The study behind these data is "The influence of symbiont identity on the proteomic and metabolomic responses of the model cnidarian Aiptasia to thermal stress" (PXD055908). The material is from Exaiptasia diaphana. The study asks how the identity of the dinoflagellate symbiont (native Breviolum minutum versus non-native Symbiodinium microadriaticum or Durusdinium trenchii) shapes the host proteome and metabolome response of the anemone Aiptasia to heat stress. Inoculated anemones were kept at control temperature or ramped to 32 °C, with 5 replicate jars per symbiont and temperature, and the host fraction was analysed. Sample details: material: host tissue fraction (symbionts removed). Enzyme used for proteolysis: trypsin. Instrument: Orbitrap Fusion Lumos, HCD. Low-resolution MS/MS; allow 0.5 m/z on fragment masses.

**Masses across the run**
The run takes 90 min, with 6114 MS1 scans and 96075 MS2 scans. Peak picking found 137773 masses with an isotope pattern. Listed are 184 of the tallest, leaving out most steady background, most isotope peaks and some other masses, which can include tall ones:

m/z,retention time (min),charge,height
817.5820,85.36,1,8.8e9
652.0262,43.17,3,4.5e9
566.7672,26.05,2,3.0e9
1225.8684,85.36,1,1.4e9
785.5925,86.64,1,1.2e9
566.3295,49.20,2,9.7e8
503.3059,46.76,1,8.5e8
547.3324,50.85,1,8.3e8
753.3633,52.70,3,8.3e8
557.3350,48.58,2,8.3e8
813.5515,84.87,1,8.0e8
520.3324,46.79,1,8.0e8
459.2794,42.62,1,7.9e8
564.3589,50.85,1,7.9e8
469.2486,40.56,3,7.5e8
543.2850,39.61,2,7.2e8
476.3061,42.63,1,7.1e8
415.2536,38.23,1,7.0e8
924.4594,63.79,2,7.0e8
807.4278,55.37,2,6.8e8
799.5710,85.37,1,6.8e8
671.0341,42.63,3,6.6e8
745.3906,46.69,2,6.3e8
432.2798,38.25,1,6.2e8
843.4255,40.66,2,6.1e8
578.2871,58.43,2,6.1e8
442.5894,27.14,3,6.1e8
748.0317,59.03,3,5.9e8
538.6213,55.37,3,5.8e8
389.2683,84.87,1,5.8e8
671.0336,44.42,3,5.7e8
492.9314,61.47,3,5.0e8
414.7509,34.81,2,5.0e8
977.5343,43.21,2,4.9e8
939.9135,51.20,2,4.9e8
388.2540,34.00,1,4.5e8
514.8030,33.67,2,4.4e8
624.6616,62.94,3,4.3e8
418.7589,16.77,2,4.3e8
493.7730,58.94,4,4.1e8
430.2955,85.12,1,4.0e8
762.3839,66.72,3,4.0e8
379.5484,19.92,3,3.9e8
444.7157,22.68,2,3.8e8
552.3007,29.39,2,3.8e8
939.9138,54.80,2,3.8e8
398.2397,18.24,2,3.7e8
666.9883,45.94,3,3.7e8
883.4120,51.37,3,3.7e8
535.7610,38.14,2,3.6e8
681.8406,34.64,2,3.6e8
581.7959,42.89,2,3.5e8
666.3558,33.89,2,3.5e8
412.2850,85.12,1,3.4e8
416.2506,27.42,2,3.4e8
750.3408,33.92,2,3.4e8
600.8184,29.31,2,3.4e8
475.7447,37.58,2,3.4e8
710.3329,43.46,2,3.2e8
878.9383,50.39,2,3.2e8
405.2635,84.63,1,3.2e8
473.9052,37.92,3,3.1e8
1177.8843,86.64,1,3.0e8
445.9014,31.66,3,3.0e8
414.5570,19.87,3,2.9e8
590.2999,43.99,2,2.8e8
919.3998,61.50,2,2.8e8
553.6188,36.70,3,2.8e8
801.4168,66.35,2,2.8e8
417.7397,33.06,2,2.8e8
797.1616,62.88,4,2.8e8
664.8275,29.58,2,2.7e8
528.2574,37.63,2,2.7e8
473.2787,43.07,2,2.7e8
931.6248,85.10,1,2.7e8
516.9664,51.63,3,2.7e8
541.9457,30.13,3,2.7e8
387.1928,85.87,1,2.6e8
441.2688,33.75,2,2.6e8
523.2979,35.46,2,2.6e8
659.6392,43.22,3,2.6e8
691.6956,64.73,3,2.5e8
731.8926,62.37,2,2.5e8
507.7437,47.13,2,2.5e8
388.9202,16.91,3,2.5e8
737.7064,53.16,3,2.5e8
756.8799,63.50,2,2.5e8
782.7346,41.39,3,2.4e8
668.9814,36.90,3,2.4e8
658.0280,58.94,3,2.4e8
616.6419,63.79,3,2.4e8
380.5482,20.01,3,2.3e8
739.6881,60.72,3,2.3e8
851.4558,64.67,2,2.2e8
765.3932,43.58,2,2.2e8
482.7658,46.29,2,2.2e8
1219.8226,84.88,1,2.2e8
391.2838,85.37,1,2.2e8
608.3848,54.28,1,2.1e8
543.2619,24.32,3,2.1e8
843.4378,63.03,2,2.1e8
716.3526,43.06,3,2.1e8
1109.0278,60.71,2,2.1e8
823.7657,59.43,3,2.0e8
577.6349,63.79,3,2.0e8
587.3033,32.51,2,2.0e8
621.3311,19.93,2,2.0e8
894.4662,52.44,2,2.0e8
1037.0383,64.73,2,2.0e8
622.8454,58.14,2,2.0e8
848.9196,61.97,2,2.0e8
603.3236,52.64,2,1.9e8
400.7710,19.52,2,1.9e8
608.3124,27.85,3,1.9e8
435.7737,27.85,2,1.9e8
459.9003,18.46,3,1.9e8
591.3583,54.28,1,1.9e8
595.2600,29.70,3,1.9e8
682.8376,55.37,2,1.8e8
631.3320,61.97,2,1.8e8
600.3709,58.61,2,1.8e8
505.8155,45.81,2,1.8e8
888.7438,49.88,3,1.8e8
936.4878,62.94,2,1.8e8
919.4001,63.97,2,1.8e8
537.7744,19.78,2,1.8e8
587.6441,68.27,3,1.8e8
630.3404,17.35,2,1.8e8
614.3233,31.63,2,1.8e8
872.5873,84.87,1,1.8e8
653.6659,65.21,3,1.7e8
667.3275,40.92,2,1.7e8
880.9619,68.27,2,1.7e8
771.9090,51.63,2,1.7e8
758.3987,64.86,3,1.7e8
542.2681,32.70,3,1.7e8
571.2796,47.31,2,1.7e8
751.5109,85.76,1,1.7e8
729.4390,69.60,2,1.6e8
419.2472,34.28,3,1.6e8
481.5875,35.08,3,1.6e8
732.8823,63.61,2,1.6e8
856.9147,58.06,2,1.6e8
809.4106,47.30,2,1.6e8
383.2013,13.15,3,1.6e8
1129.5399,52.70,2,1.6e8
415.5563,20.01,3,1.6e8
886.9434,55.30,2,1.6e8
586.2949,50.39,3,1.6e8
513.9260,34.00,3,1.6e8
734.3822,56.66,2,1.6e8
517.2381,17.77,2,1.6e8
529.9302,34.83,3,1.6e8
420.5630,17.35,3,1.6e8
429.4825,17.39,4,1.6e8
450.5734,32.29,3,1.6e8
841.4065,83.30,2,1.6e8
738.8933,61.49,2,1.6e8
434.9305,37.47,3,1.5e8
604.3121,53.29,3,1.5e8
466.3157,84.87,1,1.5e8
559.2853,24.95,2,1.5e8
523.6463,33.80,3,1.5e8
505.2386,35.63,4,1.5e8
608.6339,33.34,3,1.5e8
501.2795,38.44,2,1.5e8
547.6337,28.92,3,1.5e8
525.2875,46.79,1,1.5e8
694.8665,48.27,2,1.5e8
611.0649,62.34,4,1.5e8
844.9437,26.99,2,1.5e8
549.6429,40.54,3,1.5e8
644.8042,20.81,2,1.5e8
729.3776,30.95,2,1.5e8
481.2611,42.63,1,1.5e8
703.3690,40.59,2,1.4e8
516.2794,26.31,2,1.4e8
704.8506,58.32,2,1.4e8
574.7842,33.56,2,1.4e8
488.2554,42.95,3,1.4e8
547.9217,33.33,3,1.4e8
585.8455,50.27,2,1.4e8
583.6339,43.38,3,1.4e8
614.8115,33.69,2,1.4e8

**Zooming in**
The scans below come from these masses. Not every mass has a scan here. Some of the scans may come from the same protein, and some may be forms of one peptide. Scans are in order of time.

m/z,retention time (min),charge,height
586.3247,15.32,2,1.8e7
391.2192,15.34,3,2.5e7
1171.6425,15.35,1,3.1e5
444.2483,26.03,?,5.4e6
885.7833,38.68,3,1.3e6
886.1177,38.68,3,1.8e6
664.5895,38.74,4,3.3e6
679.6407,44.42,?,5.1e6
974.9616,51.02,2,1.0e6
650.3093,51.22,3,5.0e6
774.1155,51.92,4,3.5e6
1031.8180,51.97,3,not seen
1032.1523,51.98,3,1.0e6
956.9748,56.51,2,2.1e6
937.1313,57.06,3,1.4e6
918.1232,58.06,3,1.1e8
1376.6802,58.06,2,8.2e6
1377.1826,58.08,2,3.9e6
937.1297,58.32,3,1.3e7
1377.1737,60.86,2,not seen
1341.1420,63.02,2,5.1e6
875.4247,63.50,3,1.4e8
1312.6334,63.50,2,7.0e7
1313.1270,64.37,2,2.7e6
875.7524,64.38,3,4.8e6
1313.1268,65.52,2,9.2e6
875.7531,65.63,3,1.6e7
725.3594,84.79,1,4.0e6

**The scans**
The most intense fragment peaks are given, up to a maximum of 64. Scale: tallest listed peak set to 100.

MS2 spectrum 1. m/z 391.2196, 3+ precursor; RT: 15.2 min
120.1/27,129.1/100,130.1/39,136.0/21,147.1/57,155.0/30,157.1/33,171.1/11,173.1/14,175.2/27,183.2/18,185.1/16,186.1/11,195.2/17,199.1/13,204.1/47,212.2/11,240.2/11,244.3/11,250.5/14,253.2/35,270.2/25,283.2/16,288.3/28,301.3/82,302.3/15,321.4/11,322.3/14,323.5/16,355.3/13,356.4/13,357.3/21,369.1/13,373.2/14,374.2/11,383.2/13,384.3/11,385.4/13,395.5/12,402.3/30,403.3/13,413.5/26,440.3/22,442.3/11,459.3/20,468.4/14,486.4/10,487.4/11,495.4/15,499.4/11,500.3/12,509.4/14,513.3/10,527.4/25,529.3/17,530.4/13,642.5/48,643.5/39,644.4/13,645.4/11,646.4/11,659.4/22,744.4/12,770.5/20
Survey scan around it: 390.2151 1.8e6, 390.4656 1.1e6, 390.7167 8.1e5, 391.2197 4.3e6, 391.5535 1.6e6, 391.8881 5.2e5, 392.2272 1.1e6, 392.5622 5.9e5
Peaks accounted for: 129.1 is y1-H2O, 147.1 is y1, 204.1 is y2, 253.2 is b2-NH3, 270.2 is b2, 283.2 is y3-H2O, 301.3 is y3, 323.5 is y6²⁺, 355.3 is a3, 383.2 is b3, 395.5 is y8²⁺, 402.3 is y4, 440.3 is b4, 513.3 is b10²⁺ or y5-NH3, 527.4 is b5, 642.5 is b6, 770.5 is b7
Best hit: IRLGSDQTPGK
Confidence: 0.99
From: Uncharacterized protein (A0A913Y0X3)

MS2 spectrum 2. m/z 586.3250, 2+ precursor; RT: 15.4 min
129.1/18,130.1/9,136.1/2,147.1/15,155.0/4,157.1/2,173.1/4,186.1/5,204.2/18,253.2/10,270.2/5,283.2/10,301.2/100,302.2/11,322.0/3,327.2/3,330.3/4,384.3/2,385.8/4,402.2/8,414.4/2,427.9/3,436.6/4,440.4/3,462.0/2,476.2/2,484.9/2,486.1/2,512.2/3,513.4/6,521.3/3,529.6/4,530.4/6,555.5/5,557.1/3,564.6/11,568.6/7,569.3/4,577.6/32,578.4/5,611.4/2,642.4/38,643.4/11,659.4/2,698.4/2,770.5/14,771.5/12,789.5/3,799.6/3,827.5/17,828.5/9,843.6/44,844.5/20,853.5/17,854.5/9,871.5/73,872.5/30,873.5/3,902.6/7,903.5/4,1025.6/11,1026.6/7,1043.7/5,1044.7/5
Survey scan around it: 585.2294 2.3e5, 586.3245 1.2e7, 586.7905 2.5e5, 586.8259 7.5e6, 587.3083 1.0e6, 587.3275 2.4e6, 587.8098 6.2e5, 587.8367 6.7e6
The same neutral mass as scan 1, in a different charge state and at about the same time. Shared peaks include scan 1's b2, b4, b6, b7, y1, y2, y3 and y4.
Peaks accounted for: 129.1 is y1-H2O, 147.1 is y1, 186.1 is y2-H2O, 204.2 is y2, 253.2 is b2-NH3, 270.2 is b2, 283.2 is y3-H2O, 301.2 is y3, 384.3 is y4-H2O, 402.2 is y4, 440.4 is b4, 530.4 is y5, 577.6 is precursor-H2O²⁺, 642.4 is b6, 643.4 is b6 13C, 770.5 is b7, 789.5 is y8, 843.6 is a8, 853.5 is b8-H2O, 871.5 is b8, 872.5 is b8 13C, 902.6 is y9, 903.5 is y9 13C, 1025.6 is b10, 1026.6 is b10 13C
Best hit: IRLGSDQTPGK
Confidence: 0.99
From: Uncharacterized protein (A0A913Y0X3)

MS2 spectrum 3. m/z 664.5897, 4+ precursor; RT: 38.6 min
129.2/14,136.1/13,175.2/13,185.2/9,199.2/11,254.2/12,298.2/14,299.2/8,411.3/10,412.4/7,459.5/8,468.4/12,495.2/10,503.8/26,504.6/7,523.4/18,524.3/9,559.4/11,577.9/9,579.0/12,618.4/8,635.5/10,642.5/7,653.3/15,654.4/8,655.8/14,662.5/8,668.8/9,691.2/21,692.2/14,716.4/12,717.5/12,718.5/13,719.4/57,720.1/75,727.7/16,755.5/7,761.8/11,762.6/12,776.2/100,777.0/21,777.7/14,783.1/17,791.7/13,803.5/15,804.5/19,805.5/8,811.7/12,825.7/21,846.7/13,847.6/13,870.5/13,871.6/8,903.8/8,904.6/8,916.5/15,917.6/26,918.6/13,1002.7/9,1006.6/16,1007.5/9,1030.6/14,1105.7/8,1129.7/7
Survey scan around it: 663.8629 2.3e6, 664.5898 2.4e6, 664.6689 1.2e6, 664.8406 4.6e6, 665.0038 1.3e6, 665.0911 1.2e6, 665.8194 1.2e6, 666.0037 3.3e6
Peaks accounted for: 136.1 is immonium Y, 175.2 is y1, 411.3 is b9²⁺, 468.4 is b10²⁺, 503.8 is b11²⁺, 523.4 is y9²⁺, 653.3 is b7, 654.4 is b7 13C, 662.5 is y11²⁺ or y19-H2O³⁺, 691.2 is y12²⁺, 718.5 is y6, 719.4 is y13²⁺, 776.2 is y14²⁺, 803.5 is b9-H2O, 825.7 is y15²⁺, 1006.6 is b11, 1007.5 is b11 13C, 1105.7 is b12
Best hit: ASSGNHVPANAVIGGYDNGRPLYVAR
Confidence: 0.99
From: a variant or close relative of Uncharacterized protein (A0A913Y0X3)

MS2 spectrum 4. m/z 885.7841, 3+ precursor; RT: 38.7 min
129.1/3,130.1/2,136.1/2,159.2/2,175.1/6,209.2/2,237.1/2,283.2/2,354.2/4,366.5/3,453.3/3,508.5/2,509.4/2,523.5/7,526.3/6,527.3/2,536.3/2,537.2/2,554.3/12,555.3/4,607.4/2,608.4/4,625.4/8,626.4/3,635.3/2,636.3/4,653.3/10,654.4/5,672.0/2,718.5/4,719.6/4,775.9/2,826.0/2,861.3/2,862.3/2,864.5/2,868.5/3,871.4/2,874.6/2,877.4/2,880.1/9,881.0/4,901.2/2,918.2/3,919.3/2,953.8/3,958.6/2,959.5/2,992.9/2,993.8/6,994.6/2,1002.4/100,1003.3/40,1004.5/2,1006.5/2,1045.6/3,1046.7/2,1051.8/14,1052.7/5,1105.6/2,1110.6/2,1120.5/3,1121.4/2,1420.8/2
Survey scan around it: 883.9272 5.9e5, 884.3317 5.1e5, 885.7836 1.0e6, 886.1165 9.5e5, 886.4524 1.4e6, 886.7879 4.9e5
The same neutral mass as scan 3, at another charge and at about the same time. Recurring here: scan 3's b7, b11, b12, y1, y6, y9²⁺ and y14²⁺.
Peaks accounted for: 136.1 is immonium Y, 159.2 is b2, 175.1 is y1, 523.5 is y9²⁺, 526.3 is a6, 536.3 is b6-H2O, 537.2 is b6-NH3, 554.3 is b6, 555.3 is b6 13C, 625.4 is a7, 635.3 is b7-H2O, 653.3 is b7, 654.4 is b7 13C, 718.5 is y6, 775.9 is y14²⁺, 874.6 is y7, 880.1 is precursor-H2O³⁺, 918.2 is y17²⁺, 953.8 is y18²⁺, 1002.4 is y19²⁺, 1006.5 is b11, 1045.6 is y9, 1046.7 is y9 13C, 1051.8 is y20²⁺, 1105.6 is b12
Best hit: ASSGNHVPANAVIGGYDNGRPLYVAR
Confidence: 0.99
From: a variant or close relative of Uncharacterized protein (A0A913Y0X3)

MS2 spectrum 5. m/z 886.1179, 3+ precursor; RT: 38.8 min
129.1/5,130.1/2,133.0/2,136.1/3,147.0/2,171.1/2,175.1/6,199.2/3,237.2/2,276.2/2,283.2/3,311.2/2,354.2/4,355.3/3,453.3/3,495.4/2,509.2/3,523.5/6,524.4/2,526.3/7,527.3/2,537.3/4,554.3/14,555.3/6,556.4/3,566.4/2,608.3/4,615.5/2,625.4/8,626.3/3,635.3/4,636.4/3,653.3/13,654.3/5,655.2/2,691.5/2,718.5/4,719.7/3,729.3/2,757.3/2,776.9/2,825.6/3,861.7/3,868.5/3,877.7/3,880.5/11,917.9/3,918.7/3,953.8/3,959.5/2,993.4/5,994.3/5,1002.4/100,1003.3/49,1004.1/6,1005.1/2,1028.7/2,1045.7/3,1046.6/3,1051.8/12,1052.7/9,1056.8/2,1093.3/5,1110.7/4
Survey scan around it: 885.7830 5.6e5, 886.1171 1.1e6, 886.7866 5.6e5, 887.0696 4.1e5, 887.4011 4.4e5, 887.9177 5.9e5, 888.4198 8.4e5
Peaks accounted for: 136.1 is immonium Y, 175.1 is y1, 554.3 is b6, 555.3 is b6 13C, 625.4 is a7, 635.3 is b7-H2O, 653.3 is b7, 654.3 is b7 13C, 718.5 is y6, 825.6 is y15²⁺, 1002.4 is y19²⁺, 1045.7 is y9, 1051.8 is y20²⁺
Best hit: ASSGNHVPANAVIGGYDNGRPLYVAR with an M+1 precursor
Confidence: 0.85
Close rivals: something else - 0.15
From: a variant or close relative of Uncharacterized protein (A0A913Y0X3)

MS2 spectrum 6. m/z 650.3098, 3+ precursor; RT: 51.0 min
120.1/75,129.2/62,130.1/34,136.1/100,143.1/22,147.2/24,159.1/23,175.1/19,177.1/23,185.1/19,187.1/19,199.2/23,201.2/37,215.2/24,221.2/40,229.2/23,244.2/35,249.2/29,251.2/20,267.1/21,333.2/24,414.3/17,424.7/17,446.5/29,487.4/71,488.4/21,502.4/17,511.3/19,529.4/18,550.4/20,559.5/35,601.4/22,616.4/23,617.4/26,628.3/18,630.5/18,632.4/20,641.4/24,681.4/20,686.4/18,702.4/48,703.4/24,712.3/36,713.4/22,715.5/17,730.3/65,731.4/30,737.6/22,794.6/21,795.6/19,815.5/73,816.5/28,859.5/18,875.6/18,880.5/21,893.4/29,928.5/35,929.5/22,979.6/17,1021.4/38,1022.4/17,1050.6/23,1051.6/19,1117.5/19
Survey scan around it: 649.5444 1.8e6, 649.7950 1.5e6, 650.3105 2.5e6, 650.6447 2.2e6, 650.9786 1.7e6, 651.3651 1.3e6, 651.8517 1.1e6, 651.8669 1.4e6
Peaks accounted for: 120.1 is immonium F, 129.2 is y1-H2O, 136.1 is immonium Y, 147.2 is y1, 159.1 is immonium W, 244.2 is y4²⁺, 249.2 is b2-H2O, 267.1 is b2, 333.2 is y2, 414.3 is b3, 487.4 is y4, 488.4 is y4 13C, 502.4 is b8-H2O²⁺, 511.3 is b8²⁺ or b4-H2O, 601.4 is y5, 702.4 is y6, 703.4 is y6 13C, 712.3 is b6-H2O, 730.3 is b6, 731.4 is b6 13C, 815.5 is y7, 816.5 is y7 13C, 893.4 is b7, 928.5 is y8, 929.5 is y8 13C, 1021.4 is b8, 1022.4 is b8 13C
Best hit: EHFDSNYQILTNPGWK
Confidence: 0.99
From: a variant or close relative of Uncharacterized protein (A0A913Y0X3)

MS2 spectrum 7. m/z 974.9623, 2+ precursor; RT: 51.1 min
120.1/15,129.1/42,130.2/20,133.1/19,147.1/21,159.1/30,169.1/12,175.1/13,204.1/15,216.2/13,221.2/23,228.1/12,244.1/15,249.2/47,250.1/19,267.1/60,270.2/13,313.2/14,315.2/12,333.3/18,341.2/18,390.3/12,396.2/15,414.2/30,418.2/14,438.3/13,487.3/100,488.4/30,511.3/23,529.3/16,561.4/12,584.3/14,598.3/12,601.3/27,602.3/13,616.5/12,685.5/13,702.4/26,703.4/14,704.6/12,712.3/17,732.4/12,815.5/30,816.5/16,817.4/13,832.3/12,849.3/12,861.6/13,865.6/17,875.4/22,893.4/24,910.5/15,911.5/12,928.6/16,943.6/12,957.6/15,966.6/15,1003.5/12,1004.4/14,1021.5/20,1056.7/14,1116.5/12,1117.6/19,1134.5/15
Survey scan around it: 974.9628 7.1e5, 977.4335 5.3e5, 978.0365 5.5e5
The same neutral mass as scan 6, at another charge and at about the same time. Shared peaks include scan 6's b8, y1, y2, y4, y5, y6, y7 and y8.
Peaks accounted for: 120.1 is immonium F, 129.1 is y1-H2O, 147.1 is y1, 159.1 is immonium W, 249.2 is b2-H2O, 267.1 is b2, 315.2 is y2-H2O, 333.3 is y2, 390.3 is y3, 396.2 is b3-H2O, 414.2 is b3, 487.3 is y4, 488.4 is y4 13C, 511.3 is b4-H2O, 529.3 is b4, 584.3 is y5-NH3, 598.3 is b5-H2O, 601.3 is y5, 602.3 is y5 13C, 702.4 is y6, 703.4 is y6 13C, 712.3 is b6-H2O, 815.5 is y7, 816.5 is y7 13C, 875.4 is b7-H2O, 893.4 is b7, 910.5 is y15²⁺ or y8-H2O, 928.6 is y8, 1003.5 is b8-H2O, 1004.4 is b8-NH3, 1021.5 is b8, 1056.7 is y9, 1116.5 is b9-H2O, 1134.5 is b9
Best hit: EHFDSNYQILTNPGWK
Confidence: 0.99
From: a variant or close relative of Uncharacterized protein (A0A913Y0X3)

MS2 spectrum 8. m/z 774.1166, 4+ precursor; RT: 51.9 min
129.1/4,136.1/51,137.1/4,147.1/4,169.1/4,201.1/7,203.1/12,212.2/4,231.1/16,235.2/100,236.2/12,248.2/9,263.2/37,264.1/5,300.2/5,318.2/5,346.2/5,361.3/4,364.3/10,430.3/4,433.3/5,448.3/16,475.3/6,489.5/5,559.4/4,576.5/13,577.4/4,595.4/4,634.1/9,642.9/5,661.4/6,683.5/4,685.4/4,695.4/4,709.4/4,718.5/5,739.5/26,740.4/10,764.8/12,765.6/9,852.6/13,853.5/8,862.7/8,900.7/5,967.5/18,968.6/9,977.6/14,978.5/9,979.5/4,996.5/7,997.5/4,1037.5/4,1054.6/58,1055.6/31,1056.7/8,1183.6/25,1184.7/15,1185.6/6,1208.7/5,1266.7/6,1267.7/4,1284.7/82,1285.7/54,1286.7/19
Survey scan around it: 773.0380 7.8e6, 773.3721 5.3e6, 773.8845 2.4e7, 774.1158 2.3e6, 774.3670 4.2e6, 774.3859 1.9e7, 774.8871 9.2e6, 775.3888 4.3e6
Peaks accounted for: 129.1 is y1-H2O, 136.1 is immonium Y, 147.1 is y1, 231.1 is y2-NH3, 248.2 is y2, 361.3 is y3, 709.4 is a6, 1284.7 is y21-H2O²⁺
Best hit: QNHQKTC(+57.02)KC(+57.02)IPLTC(+57.02)VNNGC(+57.02)YQQLTK
Confidence: 0.75
Close rivals: something else - 0.25

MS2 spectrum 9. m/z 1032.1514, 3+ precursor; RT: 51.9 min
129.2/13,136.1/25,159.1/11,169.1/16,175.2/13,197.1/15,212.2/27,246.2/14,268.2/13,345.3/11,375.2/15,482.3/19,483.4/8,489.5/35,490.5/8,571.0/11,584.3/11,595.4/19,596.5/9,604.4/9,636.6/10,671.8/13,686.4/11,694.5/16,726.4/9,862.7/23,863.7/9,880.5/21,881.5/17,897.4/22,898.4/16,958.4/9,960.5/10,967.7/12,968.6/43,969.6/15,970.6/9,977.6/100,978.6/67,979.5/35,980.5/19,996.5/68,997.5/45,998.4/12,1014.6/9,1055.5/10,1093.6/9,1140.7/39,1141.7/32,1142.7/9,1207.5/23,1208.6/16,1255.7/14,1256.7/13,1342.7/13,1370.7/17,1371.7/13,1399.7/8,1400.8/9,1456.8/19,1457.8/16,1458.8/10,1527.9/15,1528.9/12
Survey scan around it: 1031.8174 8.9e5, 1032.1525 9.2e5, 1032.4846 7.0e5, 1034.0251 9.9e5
Peaks accounted for: 136.1 is immonium Y, 175.2 is y1, 246.2 is y2, 345.3 is y3, 482.3 is y4, 483.4 is y4 13C, 489.5 is y9²⁺, 571.0 is y10²⁺, 595.4 is y5, 596.5 is y5 13C, 604.4 is b11²⁺, 694.5 is y6, 726.4 is b6, 862.7 is y17²⁺, 880.5 is y8, 897.4 is b8, 968.6 is b19-H2O²⁺, 977.6 is y9, 978.6 is y9 13C, 996.5 is b9, 997.5 is b9 13C, 1093.6 is b10, 1140.7 is y10, 1141.7 is y10 13C, 1207.5 is b11, 1208.6 is b11 13C, 1255.7 is y11, 1256.7 is y11 13C, 1342.7 is y12, 1370.7 is b12, 1371.7 is b12 13C, 1399.7 is y13, 1456.8 is y14, 1457.8 is y14 13C, 1527.9 is y15, 1528.9 is y15 13C
Best hit: WEDASHGNVPNYPVAGGSDYPGEVLHVAR with an M+1 precursor
Confidence: 0.85
Close rivals: WEDASHGN(+0.98)VPNYPVAGGSDYPGEVLHVAR - 0.10
A deamidated peptide is hard to tell from a heavier isotope of the unmodified one.
From: a variant or close relative of Uncharacterized protein (A0A913Y0X3)

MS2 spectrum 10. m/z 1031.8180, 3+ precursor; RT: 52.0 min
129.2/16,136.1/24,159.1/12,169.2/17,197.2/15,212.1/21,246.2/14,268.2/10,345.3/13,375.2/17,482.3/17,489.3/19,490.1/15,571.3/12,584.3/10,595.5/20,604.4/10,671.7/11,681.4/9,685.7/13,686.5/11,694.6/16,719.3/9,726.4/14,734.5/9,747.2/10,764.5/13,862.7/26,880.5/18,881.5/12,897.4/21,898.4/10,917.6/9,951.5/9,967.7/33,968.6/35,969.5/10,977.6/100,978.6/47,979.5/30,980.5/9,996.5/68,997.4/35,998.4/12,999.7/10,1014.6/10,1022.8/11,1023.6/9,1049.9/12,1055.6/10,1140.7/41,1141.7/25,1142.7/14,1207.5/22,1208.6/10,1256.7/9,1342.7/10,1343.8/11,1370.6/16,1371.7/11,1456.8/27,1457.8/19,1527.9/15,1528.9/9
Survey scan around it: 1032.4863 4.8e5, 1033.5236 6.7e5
Peaks accounted for: 136.1 is immonium Y, 159.1 is immonium W, 246.2 is y2, 345.3 is y3, 482.3 is y4, 489.3 is y9²⁺, 595.5 is y5, 604.4 is b11²⁺, 694.6 is y6, 726.4 is b6, 734.5 is b13²⁺, 764.5 is y15²⁺, 862.7 is y17²⁺, 880.5 is y8, 881.5 is y8 13C, 897.4 is b8, 898.4 is b8 13C, 968.6 is b19-H2O²⁺ or a9, 977.6 is y9, 978.6 is y9 13C, 996.5 is b9, 997.4 is b9 13C, 1140.7 is y10, 1141.7 is y10 13C, 1207.5 is b11, 1208.6 is b11 13C, 1342.7 is y12, 1370.6 is b12, 1371.7 is b12 13C, 1456.8 is y14, 1457.8 is y14 13C, 1527.9 is y15, 1528.9 is y15 13C
Best hit: WEDASHGNVPNYPVAGGSDYPGEVLHVAR
Confidence: 0.99
From: a variant or close relative of Uncharacterized protein (A0A913Y0X3)

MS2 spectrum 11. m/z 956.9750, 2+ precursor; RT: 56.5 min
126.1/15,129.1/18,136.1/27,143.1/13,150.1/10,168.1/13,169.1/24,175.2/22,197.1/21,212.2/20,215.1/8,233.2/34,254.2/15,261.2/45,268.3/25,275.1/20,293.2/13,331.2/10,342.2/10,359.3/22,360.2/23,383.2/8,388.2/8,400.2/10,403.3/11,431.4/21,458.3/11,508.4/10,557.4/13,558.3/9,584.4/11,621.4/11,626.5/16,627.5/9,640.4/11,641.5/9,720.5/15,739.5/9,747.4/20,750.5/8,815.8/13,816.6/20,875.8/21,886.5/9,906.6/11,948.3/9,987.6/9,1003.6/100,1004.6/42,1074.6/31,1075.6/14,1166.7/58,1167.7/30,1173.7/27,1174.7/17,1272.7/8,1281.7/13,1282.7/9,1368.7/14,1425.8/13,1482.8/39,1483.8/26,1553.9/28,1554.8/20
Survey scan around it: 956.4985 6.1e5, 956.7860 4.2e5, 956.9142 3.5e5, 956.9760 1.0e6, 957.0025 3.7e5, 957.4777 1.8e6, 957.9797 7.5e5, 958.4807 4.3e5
Peaks accounted for: 175.2 is y1, 233.2 is a2, 261.2 is b2, 342.2 is b3-H2O, 360.2 is b3, 403.3 is a4, 431.4 is b4, 508.4 is y4, 621.4 is y5, 720.5 is y6, 747.4 is b8, 875.8 is y17²⁺, 906.6 is y8, 948.3 is precursor-H2O²⁺, 1003.6 is y9, 1004.6 is y9 13C, 1166.7 is y10, 1167.7 is y10 13C, 1281.7 is y11, 1282.7 is y11 13C, 1368.7 is y12, 1425.8 is y13, 1482.8 is y14, 1483.8 is y14 13C, 1553.9 is y15, 1554.8 is y15 13C
Best hit: YPVAGGSDYPGEVLYVAR
Confidence: 0.99
From: Uncharacterized protein (A0A913Y0X3)

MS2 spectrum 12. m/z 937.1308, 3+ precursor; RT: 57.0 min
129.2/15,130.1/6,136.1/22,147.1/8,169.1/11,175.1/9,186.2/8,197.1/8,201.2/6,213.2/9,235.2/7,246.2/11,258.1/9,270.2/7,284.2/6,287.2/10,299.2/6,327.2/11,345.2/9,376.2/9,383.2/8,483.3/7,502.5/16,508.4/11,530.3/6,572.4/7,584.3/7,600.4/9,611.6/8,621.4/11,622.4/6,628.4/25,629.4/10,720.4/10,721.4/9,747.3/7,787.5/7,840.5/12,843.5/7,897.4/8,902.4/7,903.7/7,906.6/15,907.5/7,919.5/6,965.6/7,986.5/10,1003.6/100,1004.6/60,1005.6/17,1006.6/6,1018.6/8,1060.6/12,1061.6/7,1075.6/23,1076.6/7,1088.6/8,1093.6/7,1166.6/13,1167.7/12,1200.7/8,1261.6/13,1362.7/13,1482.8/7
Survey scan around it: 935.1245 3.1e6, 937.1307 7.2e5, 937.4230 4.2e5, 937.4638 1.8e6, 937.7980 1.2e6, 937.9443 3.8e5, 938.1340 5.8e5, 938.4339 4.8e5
Peaks accounted for: none
Best hit: unidentified

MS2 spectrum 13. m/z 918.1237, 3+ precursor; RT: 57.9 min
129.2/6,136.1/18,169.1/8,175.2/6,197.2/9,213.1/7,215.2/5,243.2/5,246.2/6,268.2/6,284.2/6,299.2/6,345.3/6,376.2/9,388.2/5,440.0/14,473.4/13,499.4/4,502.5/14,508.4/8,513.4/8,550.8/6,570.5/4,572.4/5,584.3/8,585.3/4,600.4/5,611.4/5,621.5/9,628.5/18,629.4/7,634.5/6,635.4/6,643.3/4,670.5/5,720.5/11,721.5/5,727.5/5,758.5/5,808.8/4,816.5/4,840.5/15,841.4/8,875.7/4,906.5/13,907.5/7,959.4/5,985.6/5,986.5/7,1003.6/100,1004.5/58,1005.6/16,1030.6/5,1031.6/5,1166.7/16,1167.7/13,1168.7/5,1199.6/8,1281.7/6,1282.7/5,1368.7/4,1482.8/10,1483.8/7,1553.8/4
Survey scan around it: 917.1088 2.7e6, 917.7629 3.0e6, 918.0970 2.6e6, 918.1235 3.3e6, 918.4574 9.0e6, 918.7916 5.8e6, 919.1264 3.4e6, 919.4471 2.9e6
Compared with scan 11, the neutral mass is about 839.41 Da heavier. Shared peaks include scan 11's y5, y6, y8, y10, y11, y12, y14 and y15. Shifted by that mass: that scan's b3 to 1199.6 (b12 here).
Peaks accounted for: 136.1 is immonium Y, 175.2 is y1, 246.2 is y2, 345.3 is y3, 502.5 is b10²⁺ or y9²⁺, 508.4 is y4, 550.8 is b11²⁺, 611.4 is b7-NH3, 621.5 is y5, 628.5 is b7, 629.4 is b7 13C, 720.5 is y6, 721.5 is y6 13C, 727.5 is b16-H2O²⁺, 840.5 is b9, 841.4 is b9 13C, 906.5 is y8, 907.5 is y8 13C, 1003.6 is y9 or b10, 1166.7 is y10, 1167.7 is y10 13C, 1199.6 is b12, 1281.7 is y11, 1282.7 is y11 13C, 1368.7 is y12, 1482.8 is y14, 1483.8 is y14 13C, 1553.8 is y15
Best hit: KASNGGLPDYPVAGGSDYPGEVLYVAR
Confidence: 0.99
From: Uncharacterized protein (A0A913Y0X3)

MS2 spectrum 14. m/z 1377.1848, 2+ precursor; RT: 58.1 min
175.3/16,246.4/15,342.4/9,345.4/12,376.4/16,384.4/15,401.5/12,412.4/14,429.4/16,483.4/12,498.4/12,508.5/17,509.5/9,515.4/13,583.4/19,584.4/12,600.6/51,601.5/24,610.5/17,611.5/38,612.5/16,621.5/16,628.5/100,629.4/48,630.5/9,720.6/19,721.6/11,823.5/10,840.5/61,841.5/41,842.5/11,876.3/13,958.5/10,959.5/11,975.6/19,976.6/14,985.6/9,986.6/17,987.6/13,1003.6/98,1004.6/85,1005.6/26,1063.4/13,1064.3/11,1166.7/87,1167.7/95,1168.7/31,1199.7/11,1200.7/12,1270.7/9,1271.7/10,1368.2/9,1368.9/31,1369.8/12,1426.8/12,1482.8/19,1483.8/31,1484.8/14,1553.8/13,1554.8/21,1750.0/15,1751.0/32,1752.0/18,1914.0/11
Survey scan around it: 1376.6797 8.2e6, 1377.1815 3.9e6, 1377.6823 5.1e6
Peaks accounted for: 175.3 is y1, 246.4 is y2, 345.4 is y3, 384.4 is b4-NH3, 401.5 is b4, 498.4 is b6-NH3, 508.5 is y4, 515.4 is b6, 610.5 is b7-H2O, 611.5 is b7-NH3, 612.5 is b7-NH3 13C, 621.5 is y5, 628.5 is b7, 629.4 is b7 13C, 720.6 is y6, 721.6 is y6 13C, 823.5 is b9-NH3, 840.5 is b9, 841.5 is b9 13C, 975.6 is a10, 985.6 is b10-H2O, 986.6 is b10-NH3, 987.6 is b10-NH3 13C, 1003.6 is y9 or b10, 1063.4 is y20²⁺, 1166.7 is y10, 1167.7 is y23-H2O²⁺, 1199.7 is b12, 1270.7 is b13, 1368.9 is y12, 1369.8 is y12 13C, 1482.8 is y14, 1553.8 is y15, 1750.0 is y17 or b18
Best hit: KASNGGLPDYPVAGGSDYPGEVLYVAR with an M+1 precursor
Confidence: 0.50
Close rivals: KASN(+0.98)GGLPDYPVAGGSDYPGEVLYVAR - 0.50
A deamidated peptide is hard to tell from a heavier isotope of the unmodified one.
From: Uncharacterized protein (A0A913Y0X3)

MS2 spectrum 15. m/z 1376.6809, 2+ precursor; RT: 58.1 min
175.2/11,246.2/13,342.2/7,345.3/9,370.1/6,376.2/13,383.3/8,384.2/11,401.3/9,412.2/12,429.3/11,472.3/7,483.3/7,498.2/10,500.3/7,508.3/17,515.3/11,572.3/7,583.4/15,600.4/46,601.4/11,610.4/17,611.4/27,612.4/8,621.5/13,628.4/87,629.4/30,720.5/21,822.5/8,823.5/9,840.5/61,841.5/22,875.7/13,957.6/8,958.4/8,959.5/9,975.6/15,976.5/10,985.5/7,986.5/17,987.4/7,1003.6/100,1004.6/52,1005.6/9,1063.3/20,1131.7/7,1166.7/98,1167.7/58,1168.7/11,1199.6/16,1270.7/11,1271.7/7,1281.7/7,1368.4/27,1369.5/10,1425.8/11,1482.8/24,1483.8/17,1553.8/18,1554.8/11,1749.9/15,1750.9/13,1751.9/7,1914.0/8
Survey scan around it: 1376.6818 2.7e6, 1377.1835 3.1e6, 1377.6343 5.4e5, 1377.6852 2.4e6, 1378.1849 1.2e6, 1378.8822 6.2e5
Same neutral mass as scan 13, at another charge and at about the same time. Recurring here: that scan's y3, y4, y5, y6, y10, y11, y14 and y15.
Peaks accounted for: 175.2 is y1, 246.2 is y2, 345.3 is y3, 383.3 is b4-H2O, 384.2 is b4-NH3, 401.3 is b4, 498.2 is b6-NH3, 508.3 is y4, 515.3 is b6, 600.4 is a7, 610.4 is b7-H2O, 611.4 is b7-NH3, 612.4 is b7-NH3 13C, 621.5 is y5, 628.4 is b7, 629.4 is b7 13C, 720.5 is y6, 822.5 is b9-H2O, 823.5 is b9-NH3, 840.5 is b9, 841.5 is b9 13C, 875.7 is y17²⁺ or b18²⁺, 975.6 is a10, 985.5 is b10-H2O, 986.5 is b10-NH3, 987.4 is b10-NH3 13C, 1003.6 is y9, 1004.6 is y9 13C, 1063.3 is y20²⁺, 1166.7 is y10, 1167.7 is y10 13C, 1199.6 is b12, 1270.7 is b13, 1271.7 is b13 13C, 1281.7 is y11, 1425.8 is y13, 1482.8 is y14, 1483.8 is y14 13C, 1553.8 is y15, 1554.8 is y15 13C, 1749.9 is y17, 1750.9 is y17 13C
Best hit: KASNGGLPDYPVAGGSDYPGEVLYVAR
Confidence: 0.99
From: Uncharacterized protein (A0A913Y0X3)

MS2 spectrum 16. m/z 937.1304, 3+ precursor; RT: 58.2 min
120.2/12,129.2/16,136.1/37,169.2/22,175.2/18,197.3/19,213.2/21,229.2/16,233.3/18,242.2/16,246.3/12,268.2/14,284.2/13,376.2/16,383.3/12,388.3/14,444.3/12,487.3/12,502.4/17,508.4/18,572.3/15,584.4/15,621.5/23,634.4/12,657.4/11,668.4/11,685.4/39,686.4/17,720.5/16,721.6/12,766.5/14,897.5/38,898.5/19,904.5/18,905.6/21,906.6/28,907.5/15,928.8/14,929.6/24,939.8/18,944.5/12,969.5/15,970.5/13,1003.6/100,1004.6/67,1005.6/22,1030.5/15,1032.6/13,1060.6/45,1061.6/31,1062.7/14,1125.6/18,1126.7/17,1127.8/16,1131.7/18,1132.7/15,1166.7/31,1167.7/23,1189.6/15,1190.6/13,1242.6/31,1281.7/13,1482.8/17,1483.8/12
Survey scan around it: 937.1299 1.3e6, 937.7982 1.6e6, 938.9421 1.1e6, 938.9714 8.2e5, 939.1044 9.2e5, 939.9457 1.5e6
Peaks accounted for: none
Best hit: unidentified

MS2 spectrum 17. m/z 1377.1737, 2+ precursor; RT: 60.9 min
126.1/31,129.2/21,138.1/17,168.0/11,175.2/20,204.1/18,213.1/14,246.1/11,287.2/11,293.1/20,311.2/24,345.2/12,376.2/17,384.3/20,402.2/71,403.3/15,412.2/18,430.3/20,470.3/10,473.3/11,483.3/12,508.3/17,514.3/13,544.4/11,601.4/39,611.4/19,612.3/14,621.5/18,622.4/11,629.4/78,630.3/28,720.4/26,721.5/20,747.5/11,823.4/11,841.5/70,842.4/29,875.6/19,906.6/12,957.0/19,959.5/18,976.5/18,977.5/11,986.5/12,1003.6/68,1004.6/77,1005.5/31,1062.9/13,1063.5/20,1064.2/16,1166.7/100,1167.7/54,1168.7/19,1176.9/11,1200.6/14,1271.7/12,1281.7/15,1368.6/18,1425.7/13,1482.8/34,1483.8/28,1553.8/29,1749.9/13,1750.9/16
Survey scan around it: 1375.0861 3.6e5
Against scan 13, this peptide measures about 0.98 Da heavier. Shared peaks include that scan's y4, y5, y6, y8, y10, y11, y14 and y15.
Peaks accounted for: 175.2 is y1, 246.1 is y2, 287.2 is b3, 345.2 is y3, 384.3 is b4-H2O, 402.2 is b4, 403.3 is b4 13C, 508.3 is y4, 601.4 is a7, 611.4 is b7-H2O, 621.5 is y5, 629.4 is b7, 630.3 is b7 13C, 720.4 is y6, 823.4 is b9-H2O, 841.5 is b9, 842.4 is b9 13C, 875.6 is y17²⁺, 906.6 is y8, 957.0 is y18²⁺, 976.5 is a10, 986.5 is b10-H2O, 1003.6 is y9, 1004.6 is b10, 1005.5 is b10 13C, 1166.7 is y10, 1167.7 is y10 13C, 1176.9 is y23²⁺, 1200.6 is b12, 1271.7 is b13, 1281.7 is y11, 1425.7 is y13, 1482.8 is y14, 1483.8 is y14 13C, 1553.8 is y15, 1749.9 is y17, 1750.9 is b18
Best hit: KASN(+0.98)GGLPDYPVAGGSDYPGEVLYVAR
Confidence: 0.95
From: Uncharacterized protein (A0A913Y0X3)

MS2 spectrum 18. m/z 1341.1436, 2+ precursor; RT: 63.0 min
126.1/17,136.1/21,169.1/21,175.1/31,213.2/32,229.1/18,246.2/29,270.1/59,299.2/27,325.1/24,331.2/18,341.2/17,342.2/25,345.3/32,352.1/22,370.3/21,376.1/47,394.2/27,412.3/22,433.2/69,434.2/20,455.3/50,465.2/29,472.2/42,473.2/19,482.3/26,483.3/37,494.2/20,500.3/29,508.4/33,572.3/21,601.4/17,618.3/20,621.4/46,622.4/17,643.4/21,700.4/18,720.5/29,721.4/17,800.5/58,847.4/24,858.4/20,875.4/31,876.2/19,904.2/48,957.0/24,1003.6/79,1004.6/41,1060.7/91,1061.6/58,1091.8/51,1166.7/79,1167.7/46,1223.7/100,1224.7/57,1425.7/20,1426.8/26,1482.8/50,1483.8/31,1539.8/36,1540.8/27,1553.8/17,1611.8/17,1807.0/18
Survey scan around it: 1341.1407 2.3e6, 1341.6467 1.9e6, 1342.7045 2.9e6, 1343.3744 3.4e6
Against scan 15, this peptide measures about 71.07 Da lighter. Shared peaks include scan 15's y1, y2, y3, y4, y5, y6, y9 and y10. Shifted by that mass: scan 15's y15 to 1482.8 (y13 here).
Peaks accounted for: 136.1 is immonium Y, 175.1 is y1, 229.1 is y2-NH3, 246.2 is y2, 345.3 is y3, 370.3 is b5-NH3, 482.3 is b6-H2O, 483.3 is b6-NH3, 500.3 is b6, 508.4 is y4, 621.4 is y5, 622.4 is y5 13C, 720.5 is y6, 721.4 is y6 13C, 847.4 is a9, 858.4 is b9-NH3, 875.4 is b9, 876.2 is b9 13C, 904.2 is y17²⁺, 1003.6 is y9, 1004.6 is y9 13C, 1091.8 is y20²⁺, 1166.7 is y10, 1167.7 is y10 13C, 1425.7 is y12, 1482.8 is y13, 1483.8 is y13 13C, 1539.8 is y14, 1540.8 is y14 13C, 1807.0 is y17
Best hit: ASNGGLPDYPVAGGSD(+57.02)YPGEVLYVAR
Confidence: 0.55
Close rivals: ASNGGLPDYPVAGGSDYPGE(+57.02)VLYVAR - 0.05; something else - 0.40
The fragments leave the site open.
From: Uncharacterized protein (A0A913Y0X3), if the peptide is right

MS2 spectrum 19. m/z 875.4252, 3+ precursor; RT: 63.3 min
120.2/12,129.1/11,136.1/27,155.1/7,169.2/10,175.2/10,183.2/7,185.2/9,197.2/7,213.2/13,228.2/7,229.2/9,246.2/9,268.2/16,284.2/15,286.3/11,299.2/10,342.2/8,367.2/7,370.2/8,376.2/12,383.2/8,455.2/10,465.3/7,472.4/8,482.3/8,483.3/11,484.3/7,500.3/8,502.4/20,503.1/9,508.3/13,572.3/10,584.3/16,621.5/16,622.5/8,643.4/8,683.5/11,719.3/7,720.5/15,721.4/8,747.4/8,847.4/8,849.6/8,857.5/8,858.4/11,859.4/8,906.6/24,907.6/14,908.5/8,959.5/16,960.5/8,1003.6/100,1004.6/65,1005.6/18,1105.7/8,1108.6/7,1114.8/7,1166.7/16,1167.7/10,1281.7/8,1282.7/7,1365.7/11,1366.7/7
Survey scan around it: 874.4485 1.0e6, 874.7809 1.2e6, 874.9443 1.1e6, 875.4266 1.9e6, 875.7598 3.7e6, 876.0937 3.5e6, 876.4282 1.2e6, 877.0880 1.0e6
Against scan 15, this peptide measures about 128.09 Da lighter. The peaks in common include that scan's y1, y2, y4, y5, y6, y9, y10 and y11. Moved by the same mass: that scan's b7 to 500.3 (b6 here).
Peaks accounted for: 136.1 is immonium Y, 175.2 is y1, 228.2 is y2-H2O, 229.2 is y2-NH3, 246.2 is y2, 299.2 is b7²⁺, 370.2 is b5-NH3, 472.4 is a6, 482.3 is b6-H2O, 483.3 is b6-NH3, 500.3 is b6, 502.4 is y9²⁺, 508.3 is y4, 621.5 is y5, 622.5 is y5 13C, 720.5 is y6, 721.4 is y6 13C, 847.4 is a9, 849.6 is y7, 857.5 is b9-H2O, 858.4 is b9-NH3, 859.4 is b9-NH3 13C, 906.6 is y8, 907.6 is y8 13C, 1003.6 is y9, 1004.6 is y9 13C, 1166.7 is y10, 1167.7 is y10 13C, 1281.7 is y11, 1282.7 is y11 13C
Best hit: ASNGGLPDYPVAGGSDYPGEVLYVAR
Confidence: 0.90
From: Uncharacterized protein (A0A913Y0X3)

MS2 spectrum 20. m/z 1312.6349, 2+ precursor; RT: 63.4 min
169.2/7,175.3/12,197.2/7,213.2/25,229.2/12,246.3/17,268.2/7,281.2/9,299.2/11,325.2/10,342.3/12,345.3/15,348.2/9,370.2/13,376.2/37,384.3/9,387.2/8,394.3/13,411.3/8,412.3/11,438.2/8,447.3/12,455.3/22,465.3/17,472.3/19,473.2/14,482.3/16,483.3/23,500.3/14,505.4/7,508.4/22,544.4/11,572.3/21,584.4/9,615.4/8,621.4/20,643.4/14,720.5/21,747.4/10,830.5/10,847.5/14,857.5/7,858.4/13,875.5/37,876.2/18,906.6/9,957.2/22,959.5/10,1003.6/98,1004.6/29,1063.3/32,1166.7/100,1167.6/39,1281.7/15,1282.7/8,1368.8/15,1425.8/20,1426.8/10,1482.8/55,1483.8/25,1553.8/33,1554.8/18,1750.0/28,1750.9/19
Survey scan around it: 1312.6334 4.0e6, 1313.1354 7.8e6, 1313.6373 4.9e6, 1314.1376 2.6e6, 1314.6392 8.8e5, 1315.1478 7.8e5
Same neutral mass as scan 19, in a different charge state and at about the same time. Shared peaks include that scan's y2, y4, y5, y6, y8, y9, y10 and y11.
Peaks accounted for: 175.3 is y1, 229.2 is y2-NH3, 246.3 is y2, 345.3 is y3, 370.2 is b5-NH3, 387.2 is b5, 472.3 is a6, 482.3 is b6-H2O, 483.3 is b6-NH3, 500.3 is b6, 508.4 is y4, 621.4 is y5, 720.5 is y6, 847.5 is a9, 857.5 is b9-H2O, 858.4 is b9-NH3, 875.5 is b9 or y17²⁺, 906.6 is y8, 957.2 is y18²⁺, 1003.6 is y9, 1004.6 is y9 13C, 1063.3 is y20²⁺, 1166.7 is y10, 1167.6 is y10 13C, 1281.7 is y11, 1282.7 is y11 13C, 1368.8 is y12, 1425.8 is y13, 1426.8 is y13 13C, 1482.8 is y14, 1483.8 is y14 13C, 1553.8 is y15, 1554.8 is y15 13C, 1750.0 is y17, 1750.9 is y17 13C
Best hit: ASNGGLPDYPVAGGSDYPGEVLYVAR
Confidence: 0.99
From: Uncharacterized protein (A0A913Y0X3)

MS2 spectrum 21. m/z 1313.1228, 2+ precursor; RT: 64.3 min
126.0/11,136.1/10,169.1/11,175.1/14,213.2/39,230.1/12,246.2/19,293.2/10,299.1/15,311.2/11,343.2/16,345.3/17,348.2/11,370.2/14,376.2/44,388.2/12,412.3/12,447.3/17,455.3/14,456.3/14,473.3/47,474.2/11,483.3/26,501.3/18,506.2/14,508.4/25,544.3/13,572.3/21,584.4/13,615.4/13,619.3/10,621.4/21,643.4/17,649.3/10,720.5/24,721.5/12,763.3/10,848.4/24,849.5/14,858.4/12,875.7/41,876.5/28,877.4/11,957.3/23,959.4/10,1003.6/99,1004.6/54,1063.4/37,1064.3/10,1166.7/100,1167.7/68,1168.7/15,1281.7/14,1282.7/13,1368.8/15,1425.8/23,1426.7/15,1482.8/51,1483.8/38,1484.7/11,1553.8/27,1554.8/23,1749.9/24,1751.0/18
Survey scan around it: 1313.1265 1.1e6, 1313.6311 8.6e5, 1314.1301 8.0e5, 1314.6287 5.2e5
Against scan 20, the neutral mass is about 0.98 Da heavier. Shared peaks include that scan's y11, y12, y13, y14, y15, y17, y18²⁺ and y20²⁺.
Peaks accounted for: 136.1 is immonium Y, 175.1 is y1, 246.2 is y2 or a3, 345.3 is y3, 370.2 is b5-H2O, 388.2 is b5, 473.3 is a6, 483.3 is b6-H2O, 501.3 is b6, 508.4 is y4, 621.4 is y5, 720.5 is y6, 721.5 is y6 13C, 848.4 is a9, 858.4 is b9-H2O, 875.7 is y17²⁺, 957.3 is y18²⁺, 1003.6 is y9, 1004.6 is y9 13C, 1063.4 is y20²⁺, 1166.7 is y10, 1167.7 is y10 13C, 1281.7 is y11, 1282.7 is y11 13C, 1368.8 is y12, 1425.8 is y13, 1426.7 is y13 13C, 1482.8 is y14, 1483.8 is y14 13C, 1553.8 is y15, 1554.8 is y15 13C, 1749.9 is y17, 1751.0 is y17 13C
Best hit: ASN(+0.98)GGLPDYPVAGGSDYPGEVLYVAR
Confidence: 0.90
From: Uncharacterized protein (A0A913Y0X3)

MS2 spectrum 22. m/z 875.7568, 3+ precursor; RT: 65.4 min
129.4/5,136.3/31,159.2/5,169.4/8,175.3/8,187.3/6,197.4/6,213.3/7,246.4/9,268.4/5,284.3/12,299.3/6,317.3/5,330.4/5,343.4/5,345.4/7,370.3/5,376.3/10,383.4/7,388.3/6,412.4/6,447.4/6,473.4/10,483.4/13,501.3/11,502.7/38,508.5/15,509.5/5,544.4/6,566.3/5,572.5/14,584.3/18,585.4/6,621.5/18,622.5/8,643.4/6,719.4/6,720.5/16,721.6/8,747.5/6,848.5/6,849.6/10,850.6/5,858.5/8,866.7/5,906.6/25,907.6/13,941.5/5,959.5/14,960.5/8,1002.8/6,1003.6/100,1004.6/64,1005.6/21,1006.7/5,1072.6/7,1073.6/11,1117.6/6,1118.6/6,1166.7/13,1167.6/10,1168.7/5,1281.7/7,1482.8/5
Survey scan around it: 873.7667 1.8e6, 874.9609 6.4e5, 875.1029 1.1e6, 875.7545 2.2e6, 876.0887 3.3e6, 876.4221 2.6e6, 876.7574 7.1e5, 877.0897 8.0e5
Same neutral mass as scan 21, in a different charge state. The peaks in common include that scan's y3, y4, y5, y6, y9, y10, y11 and y14.
Peaks accounted for: 136.3 is immonium Y, 159.2 is b2, 175.3 is y1, 246.4 is y2, 345.4 is y3, 388.3 is b5, 473.4 is a6, 483.4 is b6-H2O, 501.3 is b6, 502.7 is y9²⁺, 508.5 is y4, 509.5 is y4 13C, 572.5 is b12²⁺, 621.5 is y5, 622.5 is y5 13C, 720.5 is y6, 721.6 is y6 13C, 848.5 is a9, 849.6 is y7, 850.6 is y7 13C, 858.5 is b9-H2O, 866.7 is y17-H2O²⁺, 906.6 is y8, 907.6 is y8 13C, 1003.6 is y9, 1004.6 is y9 13C, 1072.6 is b11, 1166.7 is y10, 1167.6 is y10 13C, 1281.7 is y11, 1482.8 is y14
Best hit: ASN(+0.98)GGLPDYPVAGGSDYPGEVLYVAR
Confidence: 0.90
From: Uncharacterized protein (A0A913Y0X3)

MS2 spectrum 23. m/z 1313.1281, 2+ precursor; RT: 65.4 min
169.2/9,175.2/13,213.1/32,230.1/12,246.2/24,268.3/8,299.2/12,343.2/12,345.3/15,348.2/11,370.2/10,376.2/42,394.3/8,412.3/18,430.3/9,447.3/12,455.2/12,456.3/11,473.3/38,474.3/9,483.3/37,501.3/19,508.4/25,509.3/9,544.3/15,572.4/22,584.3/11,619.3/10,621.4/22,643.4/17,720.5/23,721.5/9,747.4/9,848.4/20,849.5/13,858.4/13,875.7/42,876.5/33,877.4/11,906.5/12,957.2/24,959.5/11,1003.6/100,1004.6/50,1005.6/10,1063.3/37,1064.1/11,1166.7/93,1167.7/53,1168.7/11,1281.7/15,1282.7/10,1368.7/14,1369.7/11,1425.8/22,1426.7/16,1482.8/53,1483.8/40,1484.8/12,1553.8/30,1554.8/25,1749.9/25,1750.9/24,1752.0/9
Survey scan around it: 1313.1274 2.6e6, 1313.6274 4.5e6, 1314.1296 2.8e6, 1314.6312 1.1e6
The same neutral mass as scan 22, at another charge and at about the same time. The peaks in common include scan 22's y4, y5, y6, y8, y9, y10, y11 and y14.
Peaks accounted for: 175.2 is y1, 246.2 is y2 or a3, 345.3 is y3, 370.2 is b5-H2O, 473.3 is a6, 483.3 is b6-H2O, 501.3 is b6, 508.4 is y4, 509.3 is y4 13C, 621.4 is y5, 720.5 is y6, 721.5 is y6 13C, 848.4 is a9, 858.4 is b9-H2O, 875.7 is y17²⁺, 906.5 is y8, 957.2 is y18²⁺, 1003.6 is y9, 1004.6 is y9 13C, 1063.3 is y20²⁺, 1166.7 is y10, 1167.7 is y10 13C, 1281.7 is y11, 1282.7 is y11 13C, 1368.7 is y12, 1369.7 is y12 13C, 1425.8 is y13, 1426.7 is y13 13C, 1482.8 is y14, 1483.8 is y14 13C, 1553.8 is y15, 1554.8 is y15 13C, 1749.9 is y17, 1750.9 is y17 13C
Best hit: ASN(+0.98)GGLPDYPVAGGSDYPGEVLYVAR
Confidence: 0.90
From: Uncharacterized protein (A0A913Y0X3)

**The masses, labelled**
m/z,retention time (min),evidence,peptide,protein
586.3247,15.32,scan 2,IRLGSDQTPGK,Uncharacterized protein (A0A913Y0X3)
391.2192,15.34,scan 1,IRLGSDQTPGK,Uncharacterized protein (A0A913Y0X3)
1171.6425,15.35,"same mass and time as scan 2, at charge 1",IRLGSDQTPGK,Uncharacterized protein (A0A913Y0X3)
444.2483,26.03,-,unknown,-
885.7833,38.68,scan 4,ASSGNHVPANAVIGGYDNGRPLYVAR,a variant or close relative of Uncharacterized protein (A0A913Y0X3)
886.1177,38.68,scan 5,ASSGNHVPANAVIGGYDNGRPLYVAR with an M+1 precursor,a variant or close relative of Uncharacterized protein (A0A913Y0X3)
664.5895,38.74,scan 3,ASSGNHVPANAVIGGYDNGRPLYVAR,a variant or close relative of Uncharacterized protein (A0A913Y0X3)
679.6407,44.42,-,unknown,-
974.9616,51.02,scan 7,EHFDSNYQILTNPGWK,a variant or close relative of Uncharacterized protein (A0A913Y0X3)
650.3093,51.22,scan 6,EHFDSNYQILTNPGWK,a variant or close relative of Uncharacterized protein (A0A913Y0X3)
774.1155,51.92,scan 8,QNHQKTC(+57.02)KC(+57.02)IPLTC(+57.02)VNNGC(+57.02)YQQLTK (uncertain),-
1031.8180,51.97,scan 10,WEDASHGNVPNYPVAGGSDYPGEVLHVAR,a variant or close relative of Uncharacterized protein (A0A913Y0X3)
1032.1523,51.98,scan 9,WEDASHGNVPNYPVAGGSDYPGEVLHVAR with an M+1 precursor,a variant or close relative of Uncharacterized protein (A0A913Y0X3)
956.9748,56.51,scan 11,YPVAGGSDYPGEVLYVAR,Uncharacterized protein (A0A913Y0X3)
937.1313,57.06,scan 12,unknown,-
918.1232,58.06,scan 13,KASNGGLPDYPVAGGSDYPGEVLYVAR,Uncharacterized protein (A0A913Y0X3)
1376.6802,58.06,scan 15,KASNGGLPDYPVAGGSDYPGEVLYVAR,Uncharacterized protein (A0A913Y0X3)
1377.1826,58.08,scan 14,KASNGGLPDYPVAGGSDYPGEVLYVAR with an M+1 precursor (uncertain),Uncharacterized protein (A0A913Y0X3)
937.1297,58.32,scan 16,unknown,-
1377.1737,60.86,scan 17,KASN(+0.98)GGLPDYPVAGGSDYPGEVLYVAR,Uncharacterized protein (A0A913Y0X3)
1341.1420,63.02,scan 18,ASNGGLPDYPVAGGSD(+57.02)YPGEVLYVAR (uncertain),"Uncharacterized protein (A0A913Y0X3), if the peptide is right"
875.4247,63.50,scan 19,ASNGGLPDYPVAGGSDYPGEVLYVAR,Uncharacterized protein (A0A913Y0X3)
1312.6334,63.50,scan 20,ASNGGLPDYPVAGGSDYPGEVLYVAR,Uncharacterized protein (A0A913Y0X3)
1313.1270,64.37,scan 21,ASN(+0.98)GGLPDYPVAGGSDYPGEVLYVAR,Uncharacterized protein (A0A913Y0X3)
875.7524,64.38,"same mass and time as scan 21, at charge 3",ASN(+0.98)GGLPDYPVAGGSDYPGEVLYVAR,Uncharacterized protein (A0A913Y0X3)
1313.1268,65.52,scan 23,ASN(+0.98)GGLPDYPVAGGSDYPGEVLYVAR,Uncharacterized protein (A0A913Y0X3)
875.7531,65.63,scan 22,ASN(+0.98)GGLPDYPVAGGSDYPGEVLYVAR,Uncharacterized protein (A0A913Y0X3)
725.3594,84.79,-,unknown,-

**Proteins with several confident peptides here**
- Scans 1, 2, 3, 4, 5, 6, 7, 9, 10, 11, 13, 14, 15, 17, 19, 20, 21, 22 and 23: 7 peptides of Uncharacterized protein (A0A913Y0X3) or of its close relatives. Scan 18 may belong here too.